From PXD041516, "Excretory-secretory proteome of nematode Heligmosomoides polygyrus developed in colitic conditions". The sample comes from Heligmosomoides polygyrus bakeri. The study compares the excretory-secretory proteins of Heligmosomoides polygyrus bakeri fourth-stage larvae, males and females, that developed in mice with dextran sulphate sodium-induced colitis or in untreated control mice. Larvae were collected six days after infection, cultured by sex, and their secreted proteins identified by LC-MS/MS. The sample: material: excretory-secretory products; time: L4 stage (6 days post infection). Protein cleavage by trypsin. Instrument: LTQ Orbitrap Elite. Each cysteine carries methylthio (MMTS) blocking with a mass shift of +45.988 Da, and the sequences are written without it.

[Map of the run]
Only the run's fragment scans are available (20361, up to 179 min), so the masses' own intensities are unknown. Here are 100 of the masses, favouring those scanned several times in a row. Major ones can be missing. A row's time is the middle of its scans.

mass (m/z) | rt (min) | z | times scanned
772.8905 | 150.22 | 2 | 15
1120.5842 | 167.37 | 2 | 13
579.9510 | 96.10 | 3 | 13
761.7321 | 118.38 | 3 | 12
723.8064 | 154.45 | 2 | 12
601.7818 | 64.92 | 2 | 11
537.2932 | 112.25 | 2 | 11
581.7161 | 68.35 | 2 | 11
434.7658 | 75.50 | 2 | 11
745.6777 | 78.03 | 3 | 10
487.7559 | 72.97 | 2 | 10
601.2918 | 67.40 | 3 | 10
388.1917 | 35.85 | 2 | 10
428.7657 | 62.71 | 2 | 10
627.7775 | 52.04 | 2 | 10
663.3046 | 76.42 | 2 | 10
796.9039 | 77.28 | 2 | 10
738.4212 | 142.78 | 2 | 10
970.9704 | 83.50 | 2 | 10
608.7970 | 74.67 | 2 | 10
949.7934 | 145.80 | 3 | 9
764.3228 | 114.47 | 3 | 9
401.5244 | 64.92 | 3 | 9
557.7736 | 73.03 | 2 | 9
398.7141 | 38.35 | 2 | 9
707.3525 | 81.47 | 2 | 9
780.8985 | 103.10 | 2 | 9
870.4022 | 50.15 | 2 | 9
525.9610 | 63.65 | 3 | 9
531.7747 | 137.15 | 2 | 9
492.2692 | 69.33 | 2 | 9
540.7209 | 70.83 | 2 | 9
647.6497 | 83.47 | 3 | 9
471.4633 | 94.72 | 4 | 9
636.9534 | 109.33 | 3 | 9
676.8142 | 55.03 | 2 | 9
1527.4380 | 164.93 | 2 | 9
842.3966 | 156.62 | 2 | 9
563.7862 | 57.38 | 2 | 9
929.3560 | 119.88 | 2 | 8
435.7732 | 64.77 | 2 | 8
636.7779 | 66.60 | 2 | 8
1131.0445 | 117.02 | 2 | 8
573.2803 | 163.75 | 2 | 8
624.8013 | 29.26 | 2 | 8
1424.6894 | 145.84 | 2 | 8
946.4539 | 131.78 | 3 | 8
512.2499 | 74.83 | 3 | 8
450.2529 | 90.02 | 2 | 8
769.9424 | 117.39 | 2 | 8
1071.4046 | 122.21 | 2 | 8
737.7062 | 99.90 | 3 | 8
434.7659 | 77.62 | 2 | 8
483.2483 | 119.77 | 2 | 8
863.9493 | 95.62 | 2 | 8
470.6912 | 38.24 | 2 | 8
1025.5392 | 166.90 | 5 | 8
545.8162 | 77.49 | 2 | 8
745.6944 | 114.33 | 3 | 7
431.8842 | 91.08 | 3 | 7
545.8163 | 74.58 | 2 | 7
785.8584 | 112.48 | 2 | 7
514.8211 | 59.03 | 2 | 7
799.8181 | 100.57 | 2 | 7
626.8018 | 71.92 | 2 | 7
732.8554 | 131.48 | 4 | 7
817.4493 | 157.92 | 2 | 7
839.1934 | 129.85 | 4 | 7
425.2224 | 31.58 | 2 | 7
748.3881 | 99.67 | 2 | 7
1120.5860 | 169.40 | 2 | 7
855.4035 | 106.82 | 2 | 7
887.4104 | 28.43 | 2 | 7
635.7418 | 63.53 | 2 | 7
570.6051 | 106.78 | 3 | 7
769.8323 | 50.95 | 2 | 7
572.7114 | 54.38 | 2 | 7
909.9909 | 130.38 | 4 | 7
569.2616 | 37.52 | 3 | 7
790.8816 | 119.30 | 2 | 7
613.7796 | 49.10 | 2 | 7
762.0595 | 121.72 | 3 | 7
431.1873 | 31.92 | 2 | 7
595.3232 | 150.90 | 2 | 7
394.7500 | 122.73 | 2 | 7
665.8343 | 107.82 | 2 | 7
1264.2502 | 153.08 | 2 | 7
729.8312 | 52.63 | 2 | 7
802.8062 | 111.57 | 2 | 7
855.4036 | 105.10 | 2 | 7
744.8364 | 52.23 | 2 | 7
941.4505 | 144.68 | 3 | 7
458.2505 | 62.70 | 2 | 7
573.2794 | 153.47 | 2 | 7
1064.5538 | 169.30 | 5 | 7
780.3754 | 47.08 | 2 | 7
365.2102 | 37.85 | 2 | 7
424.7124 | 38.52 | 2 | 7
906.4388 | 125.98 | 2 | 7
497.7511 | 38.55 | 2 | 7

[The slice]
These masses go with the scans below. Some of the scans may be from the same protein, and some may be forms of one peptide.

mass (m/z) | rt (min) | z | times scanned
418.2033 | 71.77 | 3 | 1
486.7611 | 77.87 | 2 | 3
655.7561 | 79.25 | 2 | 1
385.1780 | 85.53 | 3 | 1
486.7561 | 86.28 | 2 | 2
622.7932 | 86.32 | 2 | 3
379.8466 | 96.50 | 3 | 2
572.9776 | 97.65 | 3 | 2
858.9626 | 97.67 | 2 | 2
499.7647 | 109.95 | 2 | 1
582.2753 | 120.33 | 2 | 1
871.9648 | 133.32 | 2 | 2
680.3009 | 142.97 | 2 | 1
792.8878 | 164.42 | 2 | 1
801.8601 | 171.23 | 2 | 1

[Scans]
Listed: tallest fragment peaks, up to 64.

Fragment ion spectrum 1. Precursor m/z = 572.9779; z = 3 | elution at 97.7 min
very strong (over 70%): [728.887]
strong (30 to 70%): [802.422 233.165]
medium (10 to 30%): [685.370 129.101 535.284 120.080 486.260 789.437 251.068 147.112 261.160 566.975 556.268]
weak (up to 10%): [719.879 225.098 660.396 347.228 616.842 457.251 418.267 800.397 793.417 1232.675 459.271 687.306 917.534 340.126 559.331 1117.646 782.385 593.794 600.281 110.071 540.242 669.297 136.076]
Best hit: LFSHDSLKEELASLK
Estimated confidence: moderate, 80%
Other contenders: LFSHDSLKEELASIK (very low, 20%)
I/L variants: identical fragment masses.
Source protein: Salivary lipocalin (HPBE_LOCUS10162, A0A183FQW0)
Fragment annotation for the first candidate: 110.071 [imm. H], 120.080 [imm. F], 129.101 [y1-H2O+], 147.112 [y1+], 225.098 [internal SH], 233.165 [a2+], 261.160 [b2+], 340.126 [internal SHD], 347.228 [y3+], 418.267 [y4+], 457.251 [y12+++], 459.271 [y8++], 486.260 [y13+++], 535.284 [y14+++], 559.331 [y10++], 566.975 [p-H2O+++], 593.794 [b10++], 600.281 [b5+], 616.842 [y11++], 660.396 [y6+], 669.297 [b6-H2O+], 685.370 [y12++], 687.306 [b6+], 719.879 [y13-H2O++], 728.887 [y13++], 782.385 [b7-H2O+], 789.437 [y7+], 793.417 [y14-H2O++], 800.397 [b7+], 802.422 [y14++], 917.534 [y8+], 1117.646 [y10+], 1232.675 [y11+]

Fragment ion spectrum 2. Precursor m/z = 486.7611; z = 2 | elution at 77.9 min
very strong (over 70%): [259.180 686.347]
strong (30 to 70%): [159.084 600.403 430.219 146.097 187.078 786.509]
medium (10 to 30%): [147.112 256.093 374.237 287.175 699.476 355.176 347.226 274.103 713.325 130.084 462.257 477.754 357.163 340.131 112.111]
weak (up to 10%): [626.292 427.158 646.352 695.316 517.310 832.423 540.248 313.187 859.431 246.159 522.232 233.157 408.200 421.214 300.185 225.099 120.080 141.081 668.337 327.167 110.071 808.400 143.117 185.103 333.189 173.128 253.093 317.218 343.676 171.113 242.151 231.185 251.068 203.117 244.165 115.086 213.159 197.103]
Best hit: unassigned

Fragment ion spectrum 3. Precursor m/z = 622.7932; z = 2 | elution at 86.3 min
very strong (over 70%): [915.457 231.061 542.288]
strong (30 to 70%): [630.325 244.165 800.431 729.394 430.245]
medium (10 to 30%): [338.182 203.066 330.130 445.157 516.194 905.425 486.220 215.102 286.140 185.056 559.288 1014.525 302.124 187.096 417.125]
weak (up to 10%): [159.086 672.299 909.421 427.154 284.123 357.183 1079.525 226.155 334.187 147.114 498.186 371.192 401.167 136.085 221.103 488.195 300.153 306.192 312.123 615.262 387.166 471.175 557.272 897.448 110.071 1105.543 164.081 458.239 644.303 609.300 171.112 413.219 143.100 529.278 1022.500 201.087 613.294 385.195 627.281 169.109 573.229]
Best hit: DDVDAVAEWPK
Estimated confidence: very high, 99%
Source protein: Salivary lipocalin (HPBE_LOCUS10162, A0A183FQW0)
Fragment annotation: 147.114 [y1+], 171.112 [internal AV], 201.087 [internal AE], 203.066 [a2+], 215.102 [internal DV], 226.155 [y2-H2O+], 231.061 [b2+], 244.165 [y2+], 286.140 [internal VDA], 300.153 [internal VAE], 312.123 [b3-H2O+], 330.130 [b3+], 371.192 [internal AVAE], 387.166 [internal AEW], 401.167 [internal DVDA], 413.219 [y3-NH3+], 430.245 [y3+], 445.157 [b4+], 488.195 [a5+], 498.186 [b5-H2O+], 516.194 [b5+], 559.288 [y4+], 613.294 [y5-NH3+], 615.262 [b6+], 630.325 [y5+], 729.394 [y6+], 800.431 [y7+], 897.448 [y8-H2O+], 915.457 [y8+], 1014.525 [y9+]

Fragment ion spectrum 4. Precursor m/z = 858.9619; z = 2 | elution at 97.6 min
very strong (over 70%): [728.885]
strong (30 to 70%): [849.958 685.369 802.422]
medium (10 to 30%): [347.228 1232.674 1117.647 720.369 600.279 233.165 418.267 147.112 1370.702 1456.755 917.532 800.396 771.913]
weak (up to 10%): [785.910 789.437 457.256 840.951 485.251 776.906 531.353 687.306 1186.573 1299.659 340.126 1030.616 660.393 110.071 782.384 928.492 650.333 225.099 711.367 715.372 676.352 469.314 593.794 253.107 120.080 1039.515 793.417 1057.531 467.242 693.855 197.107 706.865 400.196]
Best hit: LFSHDSLKEELASLK
Estimated confidence: moderate, 80%
Other contenders: LFSHDSLKEELASIK (very low, 20%)
I/L variants: identical fragment masses.
Source protein: Salivary lipocalin (HPBE_LOCUS10162, A0A183FQW0)
Fragment annotation for the first candidate: 110.071 [imm. H], 120.080 [imm. F], 147.112 [y1+], 225.099 [internal SH], 233.165 [a2+], 340.126 [internal SHD], 347.228 [y3+], 418.267 [y4+], 457.256 [a4+], 467.242 [b4-H2O+], 485.251 [b4+], 531.353 [y5+], 593.794 [b10++], 600.279 [b5+], 650.333 [b11++], 660.393 [y6+], 685.369 [y12++], 687.306 [b6+], 720.369 [b13-H2O++], 728.885 [y13++], 776.906 [b14-H2O++], 782.384 [b7-H2O+], 785.910 [b14++], 789.437 [y7+], 793.417 [y14-H2O++], 800.396 [b7+], 802.422 [y14++], 849.958 [p-H2O++], 917.532 [y8+], 928.492 [b8+], 1030.616 [y9+], 1039.515 [b9-H2O+], 1057.531 [b9+], 1117.647 [y10+], 1186.573 [b10+], 1232.674 [y11+], 1299.659 [b11+], 1370.702 [b12+], 1456.755 [y13+]

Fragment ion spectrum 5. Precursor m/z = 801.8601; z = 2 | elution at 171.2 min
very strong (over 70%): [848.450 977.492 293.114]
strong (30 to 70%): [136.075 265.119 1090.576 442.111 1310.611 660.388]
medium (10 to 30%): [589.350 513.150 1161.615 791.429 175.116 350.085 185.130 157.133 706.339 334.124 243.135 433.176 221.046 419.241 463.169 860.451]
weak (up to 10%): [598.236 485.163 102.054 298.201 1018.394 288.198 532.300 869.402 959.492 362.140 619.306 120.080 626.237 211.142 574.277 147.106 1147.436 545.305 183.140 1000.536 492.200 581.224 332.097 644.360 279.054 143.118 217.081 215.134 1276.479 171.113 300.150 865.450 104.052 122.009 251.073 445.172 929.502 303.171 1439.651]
Best hit: YECALEGMAGLMIR
Estimated confidence: very high, 99%
Source protein: Salivary lipocalin (HPBE_LOCUS10162, A0A183FQW0)
Fragment annotation: 102.054 [imm. E], 104.052 [imm. M], 136.075 [imm. Y], 143.118 [internal GL-CO], 157.133 [internal AL-CO], 171.113 [internal GL], 185.130 [internal AL], 243.135 [internal LE], 265.119 [a2+], 293.114 [b2+], 334.124 [internal CAL], 350.085 [internal ECA], 419.241 [y3+], 442.111 [b3+], 463.169 [internal ECAL], 513.150 [b4+], 589.350 [y5+], 598.236 [a5+], 626.237 [b5+], 660.388 [y6+], 791.429 [y7+], 848.450 [y8+], 977.492 [y9+], 1090.576 [y10+], 1161.615 [y11+], 1310.611 [y12+], 1439.651 [y13+]

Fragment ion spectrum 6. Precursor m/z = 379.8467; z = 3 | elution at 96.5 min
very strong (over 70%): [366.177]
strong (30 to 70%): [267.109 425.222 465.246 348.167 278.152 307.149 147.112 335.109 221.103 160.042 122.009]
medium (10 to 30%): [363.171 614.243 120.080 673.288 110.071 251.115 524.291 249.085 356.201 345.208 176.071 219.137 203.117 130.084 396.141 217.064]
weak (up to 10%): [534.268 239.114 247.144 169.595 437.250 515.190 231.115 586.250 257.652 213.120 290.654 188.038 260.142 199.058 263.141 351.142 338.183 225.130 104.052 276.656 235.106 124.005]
Best hit: HEVVCVFMK
Estimated confidence: very high, 99%
Source protein: Salivary lipocalin (HPBE_LOCUS10162, A0A183FQW0)
Fragment annotation: 104.052 [imm. M], 110.071 [imm. H], 120.080 [imm. F], 147.112 [y1+], 239.114 [a2+], 247.144 [internal VF], 260.142 [y2-H2O+], 267.109 [b2+], 278.152 [y2+], 338.183 [a3+], 348.167 [b3-H2O+], 366.177 [b3+], 396.141 [internal CVF], 425.222 [y3+], 437.250 [a4+], 465.246 [b4+], 524.291 [y4+], 586.250 [a5+], 614.243 [b5+], 673.288 [y5+]

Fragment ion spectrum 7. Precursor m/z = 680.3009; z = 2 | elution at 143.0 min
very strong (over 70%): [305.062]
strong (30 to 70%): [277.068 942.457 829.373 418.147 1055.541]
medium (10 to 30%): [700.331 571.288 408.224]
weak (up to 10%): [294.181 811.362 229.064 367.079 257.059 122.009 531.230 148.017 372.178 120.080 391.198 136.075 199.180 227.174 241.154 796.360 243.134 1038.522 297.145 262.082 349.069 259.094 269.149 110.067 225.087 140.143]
Best hit: [Delta:H(2)C(2)]-CELLEEYNFK
Estimated confidence: high, 85%
Other contenders: something unlisted (very low, 15%)
Source protein: a variant or close relative of Salivary lipocalin (HPBE_LOCUS10162, A0A183FQW0)
Fragment annotation: 120.080 [imm. F], 136.075 [imm. Y], 199.180 [internal LL-CO], 227.174 [internal LL], 243.134 [internal EL], 259.094 [internal EE], 277.068 [a2+], 294.181 [y2+], 305.062 [b2+], 372.178 [internal LEE], 391.198 [y3-NH3+], 408.224 [y3+], 418.147 [b3+], 531.230 [b4+], 571.288 [y4+], 700.331 [y5+], 811.362 [y6-H2O+], 829.373 [y6+], 942.457 [y7+], 1038.522 [y8-NH3+], 1055.541 [y8+]

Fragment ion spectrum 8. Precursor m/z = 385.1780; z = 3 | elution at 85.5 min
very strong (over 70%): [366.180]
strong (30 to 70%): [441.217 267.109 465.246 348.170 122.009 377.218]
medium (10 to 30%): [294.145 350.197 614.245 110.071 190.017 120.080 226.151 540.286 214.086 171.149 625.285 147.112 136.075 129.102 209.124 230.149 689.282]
Against scan 6, this peptide measures about 15.99 Da heavier. The peaks in common include scan 6's b2+, b3+, b4+, b5+ and y1+. Shifted by that mass: that scan's y2+ to 294.145, y3+ to 441.217, y4+ to 540.286, y5+ to 689.282.
Best hit: HEVVCVFM[Oxidation]K
Estimated confidence: very high, 99%
Source protein: Salivary lipocalin (HPBE_LOCUS10162, A0A183FQW0)
Fragment annotation: 110.071 [imm. H], 120.080 [imm. F], 129.102 [y1-H2O+], 147.112 [y1+], 230.149 [y2-CH4SO+], 267.109 [b2+], 294.145 [y2+], 348.170 [b3-H2O+], 366.180 [b3+], 377.218 [y3-CH4SO+], 441.217 [y3+], 465.246 [b4+], 540.286 [y4+], 614.245 [b5+], 625.285 [y5-CH4SO+], 689.282 [y5+]

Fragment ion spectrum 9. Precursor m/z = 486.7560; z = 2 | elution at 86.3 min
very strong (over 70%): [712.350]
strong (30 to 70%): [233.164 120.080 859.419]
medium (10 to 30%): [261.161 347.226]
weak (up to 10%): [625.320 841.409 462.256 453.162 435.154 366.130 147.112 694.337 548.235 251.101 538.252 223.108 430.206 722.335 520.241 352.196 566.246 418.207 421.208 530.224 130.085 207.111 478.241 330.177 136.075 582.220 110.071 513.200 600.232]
Best hit: LFSYDSLK
Estimated confidence: very high, 99%
Source protein: a variant or close relative of Salivary lipocalin (HPBE_LOCUS10162, A0A183FQW0)
Fragment annotation: 120.080 [imm. F], 130.085 [y1-NH3+], 136.075 [imm. Y], 147.112 [y1+], 223.108 [internal SY-CO], 233.164 [a2+], 251.101 [internal SY], 261.161 [b2+], 330.177 [b3-H2O+], 347.226 [y3+], 366.130 [internal SYD], 421.208 [y7-H2O++], 430.206 [y7++], 453.162 [internal SYDS], 462.256 [y4+], 478.241 [p-NH3++], 513.200 [internal FSYD], 625.320 [y5+], 694.337 [y6-H2O+], 712.350 [y6+], 841.409 [y7-H2O+], 859.419 [y7+]

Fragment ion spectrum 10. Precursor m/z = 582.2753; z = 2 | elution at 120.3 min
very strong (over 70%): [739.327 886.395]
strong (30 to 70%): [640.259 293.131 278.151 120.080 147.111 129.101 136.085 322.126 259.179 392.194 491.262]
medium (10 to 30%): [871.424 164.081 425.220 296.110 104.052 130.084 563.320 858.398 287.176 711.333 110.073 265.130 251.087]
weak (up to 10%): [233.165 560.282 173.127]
Compared with scan 6, this peptide measures about 26.02 Da heavier. Recurring here: that scan's y1+, y2+ and y3+. Shifted by that mass: scan 6's b3+ to 392.194, b4+ to 491.262, b5+ to 640.259.
Best hit: [Delta:H(2)C(2)]-HEVVCVFMK
Estimated confidence: high, 85%
Other contenders: something unlisted (very low, 15%)
Source protein: Salivary lipocalin (HPBE_LOCUS10162, A0A183FQW0)
Fragment annotation: 104.052 [imm. M], 110.073 [imm. H], 120.080 [imm. F], 129.101 [y1-H2O+], 130.084 [y1-NH3+], 136.085 [a1+], 147.111 [y1+], 164.081 [b1+], 265.130 [a2+], 278.151 [y2+], 392.194 [b3+], 425.220 [y3+], 491.262 [b4+], 640.259 [b5+], 711.333 [a6+], 739.327 [b6+], 858.398 [a7+], 871.424 [y7+], 886.395 [b7+]

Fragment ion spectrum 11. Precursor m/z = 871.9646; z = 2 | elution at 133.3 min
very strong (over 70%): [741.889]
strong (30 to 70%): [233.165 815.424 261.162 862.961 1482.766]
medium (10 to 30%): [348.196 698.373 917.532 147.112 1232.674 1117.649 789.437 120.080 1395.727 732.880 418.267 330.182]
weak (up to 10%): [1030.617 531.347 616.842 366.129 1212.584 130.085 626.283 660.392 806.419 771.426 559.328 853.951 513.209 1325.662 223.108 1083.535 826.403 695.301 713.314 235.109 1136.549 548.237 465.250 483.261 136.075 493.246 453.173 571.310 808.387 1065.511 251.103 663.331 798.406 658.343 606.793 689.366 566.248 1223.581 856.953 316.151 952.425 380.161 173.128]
Relative to scan 9, the neutral mass is about 770.42 Da heavier. The peaks in common include scan 9's b2+ and y1+. Shifted by that mass, divided by the ion's charge: scan 9's y3+ to 1117.649 (y10+ here), y4+ to 1232.674 (y11+ here), y5+ to 1395.727 (y12+ here), y6+ to 1482.766 (y13+ here), y7++ to 815.424 (y14++ here).
Best hit: LFSYDSLKEELASLK
Estimated confidence: very high, 99%
Source protein: a variant or close relative of Salivary lipocalin (HPBE_LOCUS10162, A0A183FQW0)
Fragment annotation: 120.080 [imm. F], 130.085 [y1-NH3+], 136.075 [imm. Y], 147.112 [y1+], 223.108 [internal SY-CO], 233.165 [a2+], 235.109 [internal FS], 251.103 [internal SY], 261.162 [b2+], 316.151 [internal DSL], 330.182 [b3-H2O+], 348.196 [b3+], 366.129 [internal SYD], 418.267 [y4+], 493.246 [b4-H2O+], 531.347 [y5+], 559.328 [y10++], 606.793 [b10++], 616.842 [y11++], 626.283 [b5+], 660.392 [y6+], 663.331 [b11++], 689.366 [y12-H2O++], 695.301 [b6-H2O+], 698.373 [y12++], 713.314 [b6+], 732.880 [y13-H2O++], 741.889 [y13++], 771.426 [y7-H2O+], 789.437 [y7+], 798.406 [a7+], 806.419 [y14-H2O++], 808.387 [b7-H2O+], 815.424 [y14++], 826.403 [b7+], 862.961 [p-H2O++], 917.532 [y8+], 1030.617 [y9+], 1083.535 [b9+], 1117.649 [y10+], 1212.584 [b10+], 1232.674 [y11+], 1325.662 [b11+], 1395.727 [y12+], 1482.766 [y13+]

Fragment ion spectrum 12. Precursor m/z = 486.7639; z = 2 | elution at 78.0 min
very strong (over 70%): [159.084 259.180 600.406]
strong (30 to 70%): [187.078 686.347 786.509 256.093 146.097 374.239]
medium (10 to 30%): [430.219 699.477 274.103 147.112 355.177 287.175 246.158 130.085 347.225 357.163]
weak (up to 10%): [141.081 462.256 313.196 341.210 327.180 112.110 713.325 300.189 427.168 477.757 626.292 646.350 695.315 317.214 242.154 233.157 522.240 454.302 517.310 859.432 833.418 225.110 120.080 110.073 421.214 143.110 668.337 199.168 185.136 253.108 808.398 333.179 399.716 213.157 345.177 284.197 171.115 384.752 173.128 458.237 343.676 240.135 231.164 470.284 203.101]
Best hit: [Delta:H(2)C(2)]-LFSHDSLK
Estimated confidence: very low, 30%
Other contenders: something unlisted (moderate, 70%)
Source protein: Salivary lipocalin (HPBE_LOCUS10162, A0A183FQW0), if the peptide is right
Fragment annotation: 110.073 [imm. H], 112.110 [a1+], 120.080 [imm. F], 130.085 [y1-NH3+], 147.112 [y1+], 259.180 [a2+], 287.175 [b2+], 343.676 [y6++], 347.225 [y3+], 357.163 [b6++], 462.256 [y4+], 477.757 [p-H2O++], 626.292 [b5+], 668.337 [y6-H2O+], 686.347 [y6+], 695.315 [b6-H2O+], 713.325 [b6+], 808.398 [b7-H2O+], 833.418 [y7+]

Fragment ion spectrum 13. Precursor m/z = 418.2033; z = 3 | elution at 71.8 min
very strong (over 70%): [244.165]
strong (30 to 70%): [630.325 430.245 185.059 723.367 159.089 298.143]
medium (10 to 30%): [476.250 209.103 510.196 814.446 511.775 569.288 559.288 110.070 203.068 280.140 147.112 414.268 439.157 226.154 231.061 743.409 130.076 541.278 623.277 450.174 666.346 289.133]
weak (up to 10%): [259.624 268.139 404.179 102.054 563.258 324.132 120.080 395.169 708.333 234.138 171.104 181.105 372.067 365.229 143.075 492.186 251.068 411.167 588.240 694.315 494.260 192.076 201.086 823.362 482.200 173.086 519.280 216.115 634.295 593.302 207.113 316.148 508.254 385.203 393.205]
Best hit: DDAHAIAEWPK
Estimated confidence: very high, 99%
Source protein: a variant or close relative of Salivary lipocalin (HPBE_LOCUS10162, A0A183FQW0)
Fragment annotation: 102.054 [imm. E], 110.070 [imm. H], 147.112 [y1+], 159.089 [imm. W], 201.086 [internal AE], 203.068 [a2+], 207.113 [y3-NH3++], 209.103 [internal AH], 226.154 [y2-H2O+], 231.061 [b2+], 244.165 [y2+], 280.140 [internal AHA], 324.132 [internal DAH], 395.169 [internal DAHA], 430.245 [y3+], 439.157 [b4+], 482.200 [a5+], 492.186 [b5-H2O+], 510.196 [b5+], 511.775 [y9++], 541.278 [y4-H2O+], 559.288 [y4+], 569.288 [y10++], 623.277 [b6+], 630.325 [y5+], 694.315 [b7+], 743.409 [y6+], 814.446 [y7+], 823.362 [b8+]

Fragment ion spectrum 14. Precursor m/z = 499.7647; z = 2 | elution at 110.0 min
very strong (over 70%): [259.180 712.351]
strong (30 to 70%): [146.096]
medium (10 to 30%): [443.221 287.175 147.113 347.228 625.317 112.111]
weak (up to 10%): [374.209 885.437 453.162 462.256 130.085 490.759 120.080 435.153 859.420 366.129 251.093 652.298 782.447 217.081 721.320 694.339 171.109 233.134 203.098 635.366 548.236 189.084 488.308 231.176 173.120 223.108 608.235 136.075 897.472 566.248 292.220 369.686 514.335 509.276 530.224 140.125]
Compared with scan 9, the neutral mass is about 26.02 Da heavier. Recurring here: that scan's y1+, y3+, y4+, y5+, y6+ and y7+. Shifted by that mass: scan 9's b2+ to 287.175.
Best hit: [Delta:H(2)C(2)]-LFSYDSLK
Estimated confidence: moderate, 70%
Other contenders: something unlisted (very low, 30%)
Source protein: a variant or close relative of Salivary lipocalin (HPBE_LOCUS10162, A0A183FQW0), if the peptide is right
Fragment annotation: 112.111 [a1+], 120.080 [imm. F], 130.085 [y1-NH3+], 136.075 [imm. Y], 147.113 [y1+], 259.180 [a2+], 287.175 [b2+], 347.228 [y3+], 366.129 [internal SYD], 374.209 [b3+], 453.162 [internal SYDS], 462.256 [y4+], 490.759 [p-H2O++], 625.317 [y5+], 652.298 [b5+], 694.339 [y6-H2O+], 712.351 [y6+], 721.320 [b6-H2O+], 859.420 [y7+]

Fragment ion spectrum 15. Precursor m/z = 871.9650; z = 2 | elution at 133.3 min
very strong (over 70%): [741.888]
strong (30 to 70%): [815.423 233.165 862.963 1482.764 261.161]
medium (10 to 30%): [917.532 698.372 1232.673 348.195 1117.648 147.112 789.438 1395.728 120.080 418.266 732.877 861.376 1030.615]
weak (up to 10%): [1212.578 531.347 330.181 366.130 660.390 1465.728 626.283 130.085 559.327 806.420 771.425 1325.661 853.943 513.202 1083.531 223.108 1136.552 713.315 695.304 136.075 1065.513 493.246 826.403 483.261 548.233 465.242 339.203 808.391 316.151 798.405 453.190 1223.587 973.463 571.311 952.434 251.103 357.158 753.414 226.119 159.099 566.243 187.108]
Same precursor as scan 11 and at about the same time. The peaks in common include scan 11's y10+, y10++, y11+, y12+, y12++, y13+, y13++ and y14++.
Best hit: LFSYDSLKEELASLK
Estimated confidence: very high, 99%
Source protein: a variant or close relative of Salivary lipocalin (HPBE_LOCUS10162, A0A183FQW0)
Fragment annotation: 120.080 [imm. F], 130.085 [y1-NH3+], 136.075 [imm. Y], 147.112 [y1+], 223.108 [internal SY-CO], 233.165 [a2+], 251.103 [internal SY], 261.161 [b2+], 316.151 [internal DSL], 330.181 [b3-H2O+], 348.195 [b3+], 366.130 [internal SYD], 418.266 [y4+], 493.246 [b4-H2O+], 513.202 [internal FSYD], 531.347 [y5+], 559.327 [y10++], 626.283 [b5+], 660.390 [y6+], 695.304 [b6-H2O+], 698.372 [y12++], 713.315 [b6+], 732.877 [y13-H2O++], 741.888 [y13++], 771.425 [y7-H2O+], 789.438 [y7+], 798.405 [a7+], 806.420 [y14-H2O++], 808.391 [b7-H2O+], 815.423 [y14++], 826.403 [b7+], 862.963 [p-H2O++], 917.532 [y8+], 1030.615 [y9+], 1083.531 [b9+], 1117.648 [y10+], 1212.578 [b10+], 1232.673 [y11+], 1325.661 [b11+], 1395.728 [y12+], 1465.728 [b13-H2O+], 1482.764 [y13+]

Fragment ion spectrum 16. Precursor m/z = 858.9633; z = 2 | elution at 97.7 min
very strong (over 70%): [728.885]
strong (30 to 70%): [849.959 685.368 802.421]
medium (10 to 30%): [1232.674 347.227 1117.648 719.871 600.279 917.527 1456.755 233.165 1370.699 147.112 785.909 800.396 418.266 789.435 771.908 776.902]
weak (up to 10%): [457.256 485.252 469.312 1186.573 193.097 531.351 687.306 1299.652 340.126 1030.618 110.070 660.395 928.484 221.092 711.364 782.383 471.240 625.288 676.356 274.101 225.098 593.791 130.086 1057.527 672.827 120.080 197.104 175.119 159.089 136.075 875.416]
Best hit: LFSHDSLKEELASLK
Estimated confidence: moderate, 80%
Other contenders: LFSHDSLKEELASIK (very low, 20%)
I/L variants: identical fragment masses.
Source protein: Salivary lipocalin (HPBE_LOCUS10162, A0A183FQW0)
Fragment annotation for the first candidate: 110.070 [imm. H], 120.080 [imm. F], 130.086 [y1-NH3+], 147.112 [y1+], 197.104 [internal SH-CO], 225.098 [internal SH], 233.165 [a2+], 340.126 [internal SHD], 347.227 [y3+], 418.266 [y4+], 457.256 [a4+], 485.252 [b4+], 531.351 [y5+], 593.791 [b10++], 600.279 [b5+], 660.395 [y6+], 676.356 [y12-H2O++], 685.368 [y12++], 687.306 [b6+], 719.871 [y13-H2O++], 728.885 [y13++], 776.902 [b14-H2O++], 782.383 [b7-H2O+], 785.909 [b14++], 789.435 [y7+], 800.396 [b7+], 802.421 [y14++], 849.959 [p-H2O++], 917.527 [y8+], 928.484 [b8+], 1030.618 [y9+], 1057.527 [b9+], 1117.648 [y10+], 1186.573 [b10+], 1232.674 [y11+], 1299.652 [b11+], 1370.699 [b12+], 1456.755 [y13+]

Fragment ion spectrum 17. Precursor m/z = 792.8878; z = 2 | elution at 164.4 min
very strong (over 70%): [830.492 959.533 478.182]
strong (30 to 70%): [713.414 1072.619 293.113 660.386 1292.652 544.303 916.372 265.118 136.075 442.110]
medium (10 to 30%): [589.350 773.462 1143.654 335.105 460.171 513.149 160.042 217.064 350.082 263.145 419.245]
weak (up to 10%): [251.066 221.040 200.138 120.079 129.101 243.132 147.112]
Best hit: YECALEGIAGLMIR
Estimated confidence: high, 90%
Source protein: a variant or close relative of Salivary lipocalin (HPBE_LOCUS10162, A0A183FQW0)
Fragment annotation: 136.075 [imm. Y], 221.040 [internal CA], 243.132 [internal LE], 265.118 [a2+], 293.113 [b2+], 350.082 [internal ECA], 419.245 [y3+], 442.110 [b3+], 513.149 [b4+], 589.350 [y5+], 660.386 [y6+], 830.492 [y8+], 959.533 [y9+], 1072.619 [y10+], 1143.654 [y11+], 1292.652 [y12+]

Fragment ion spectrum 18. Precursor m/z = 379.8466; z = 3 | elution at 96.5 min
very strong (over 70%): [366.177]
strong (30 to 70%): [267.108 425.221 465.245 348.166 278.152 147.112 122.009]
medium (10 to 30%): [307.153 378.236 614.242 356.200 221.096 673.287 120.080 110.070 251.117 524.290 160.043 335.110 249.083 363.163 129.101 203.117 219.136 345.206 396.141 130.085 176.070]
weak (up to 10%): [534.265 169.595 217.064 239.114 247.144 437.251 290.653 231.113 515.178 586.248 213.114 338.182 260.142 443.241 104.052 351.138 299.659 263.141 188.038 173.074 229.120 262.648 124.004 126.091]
Same precursor as scan 6 and at about the same time. Shared peaks include that scan's b3+, b4+, b5+, y1+, y2+, y3+, y4+ and y5+.
Best hit: HEVVCVFMK
Estimated confidence: very high, 99%
Source protein: Salivary lipocalin (HPBE_LOCUS10162, A0A183FQW0)
Fragment annotation: 104.052 [imm. M], 110.070 [imm. H], 120.080 [imm. F], 129.101 [y1-H2O+], 130.085 [y1-NH3+], 147.112 [y1+], 213.114 [y3++], 229.120 [internal EV], 239.114 [a2+], 247.144 [internal VF], 260.142 [y2-H2O+], 262.648 [y4++], 267.108 [b2+], 278.152 [y2+], 338.182 [a3+], 348.166 [b3-H2O+], 366.177 [b3+], 396.141 [internal CVF], 425.221 [y3+], 437.251 [a4+], 465.245 [b4+], 524.290 [y4+], 586.248 [a5+], 614.242 [b5+], 673.287 [y5+]

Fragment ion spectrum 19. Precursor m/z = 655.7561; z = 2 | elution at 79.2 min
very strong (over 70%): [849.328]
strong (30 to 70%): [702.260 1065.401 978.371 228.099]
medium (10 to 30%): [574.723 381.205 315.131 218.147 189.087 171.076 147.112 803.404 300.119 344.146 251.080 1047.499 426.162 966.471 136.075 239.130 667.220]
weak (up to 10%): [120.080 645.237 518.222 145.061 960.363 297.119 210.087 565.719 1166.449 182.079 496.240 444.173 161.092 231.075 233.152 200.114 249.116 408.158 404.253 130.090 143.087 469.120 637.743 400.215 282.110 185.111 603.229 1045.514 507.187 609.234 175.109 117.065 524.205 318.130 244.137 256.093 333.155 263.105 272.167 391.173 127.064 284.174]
Best hit: GSTSEFGCN[Deamidated]YAK
Estimated confidence: high, 95%
Source protein: Salivary lipocalin (HPBE_LOCUS10162, A0A183FQW0)
Fragment annotation: 117.065 [a2+], 120.080 [imm. F], 136.075 [imm. Y], 145.061 [b2+], 147.112 [y1+], 161.092 [internal ST-CO], 171.076 [internal ST-H2O], 189.087 [internal ST], 218.147 [y2+], 228.099 [b3-H2O+], 300.119 [internal TSE-H2O], 315.131 [b4-H2O+], 318.130 [internal TSE], 444.173 [b5-H2O+], 469.120 [internal FGCN[Deamidated]], 496.240 [y4+], 574.723 [y10-H2O++], 645.237 [y5+], 702.260 [y6+], 849.328 [y7+], 960.363 [y8-H2O+], 978.371 [y8+], 1065.401 [y9+], 1166.449 [y10+]

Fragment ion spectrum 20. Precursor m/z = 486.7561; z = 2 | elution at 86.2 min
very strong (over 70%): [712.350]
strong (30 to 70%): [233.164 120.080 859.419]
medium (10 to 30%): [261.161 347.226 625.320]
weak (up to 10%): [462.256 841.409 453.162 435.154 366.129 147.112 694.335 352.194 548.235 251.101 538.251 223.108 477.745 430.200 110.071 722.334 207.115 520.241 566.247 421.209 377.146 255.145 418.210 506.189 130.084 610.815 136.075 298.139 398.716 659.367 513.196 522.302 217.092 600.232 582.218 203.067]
The same precursor as scan 9 and at about the same time. Recurring here: that scan's b2+, y1+, y3+, y4+, y5+, y6+ and y7+.
Best hit: LFSYDSLK
Estimated confidence: very high, 99%
Source protein: a variant or close relative of Salivary lipocalin (HPBE_LOCUS10162, A0A183FQW0)
Fragment annotation: 120.080 [imm. F], 130.084 [y1-NH3+], 136.075 [imm. Y], 147.112 [y1+], 203.067 [internal DS], 223.108 [internal SY-CO], 233.164 [a2+], 251.101 [internal SY], 261.161 [b2+], 347.226 [y3+], 366.129 [internal SYD], 421.209 [y7-H2O++], 453.162 [internal SYDS], 462.256 [y4+], 477.745 [p-H2O++], 513.196 [internal FSYD], 625.320 [y5+], 694.335 [y6-H2O+], 712.350 [y6+], 841.409 [y7-H2O+], 859.419 [y7+]

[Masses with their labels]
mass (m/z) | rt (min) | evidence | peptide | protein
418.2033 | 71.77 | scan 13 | DDAHAIAEWPK | a variant or close relative of Salivary lipocalin (A0A183FQW0)
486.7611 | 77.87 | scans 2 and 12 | [Delta:H(2)C(2)]-LFSHDSLK (only a guess) | Salivary lipocalin (A0A183FQW0), if the peptide is right
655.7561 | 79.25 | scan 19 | GSTSEFGCN[Deamidated]YAK | Salivary lipocalin (A0A183FQW0)
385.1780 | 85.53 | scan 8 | HEVVCVFM[Oxidation]K | Salivary lipocalin (A0A183FQW0)
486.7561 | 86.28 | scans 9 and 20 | LFSYDSLK | a variant or close relative of Salivary lipocalin (A0A183FQW0)
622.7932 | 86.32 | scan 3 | DDVDAVAEWPK | Salivary lipocalin (A0A183FQW0)
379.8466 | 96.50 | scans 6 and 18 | HEVVCVFMK | Salivary lipocalin (A0A183FQW0)
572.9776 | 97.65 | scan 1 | LFSHDSLKEELASLK (I or L uncertain) | Salivary lipocalin (A0A183FQW0)
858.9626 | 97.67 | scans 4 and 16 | LFSHDSLKEELASLK (I or L uncertain) | Salivary lipocalin (A0A183FQW0)
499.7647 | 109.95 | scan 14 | [Delta:H(2)C(2)]-LFSYDSLK (uncertain) | a variant or close relative of Salivary lipocalin (A0A183FQW0), if the peptide is right
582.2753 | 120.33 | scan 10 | [Delta:H(2)C(2)]-HEVVCVFMK | Salivary lipocalin (A0A183FQW0)
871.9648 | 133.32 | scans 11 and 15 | LFSYDSLKEELASLK | a variant or close relative of Salivary lipocalin (A0A183FQW0)
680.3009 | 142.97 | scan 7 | [Delta:H(2)C(2)]-CELLEEYNFK | a variant or close relative of Salivary lipocalin (A0A183FQW0)
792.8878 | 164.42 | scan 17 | YECALEGIAGLMIR | a variant or close relative of Salivary lipocalin (A0A183FQW0)
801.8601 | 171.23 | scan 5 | YECALEGMAGLMIR | Salivary lipocalin (A0A183FQW0)

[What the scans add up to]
- Scans 1, 3, 4, 5, 6, 7, 8, 9, 10, 11, 13, 15, 16, 17, 18, 19 and 20: 10 peptides of Salivary lipocalin (HPBE_LOCUS10162, A0A183FQW0) or of its close relatives. Scans 12 and 14 may belong here too.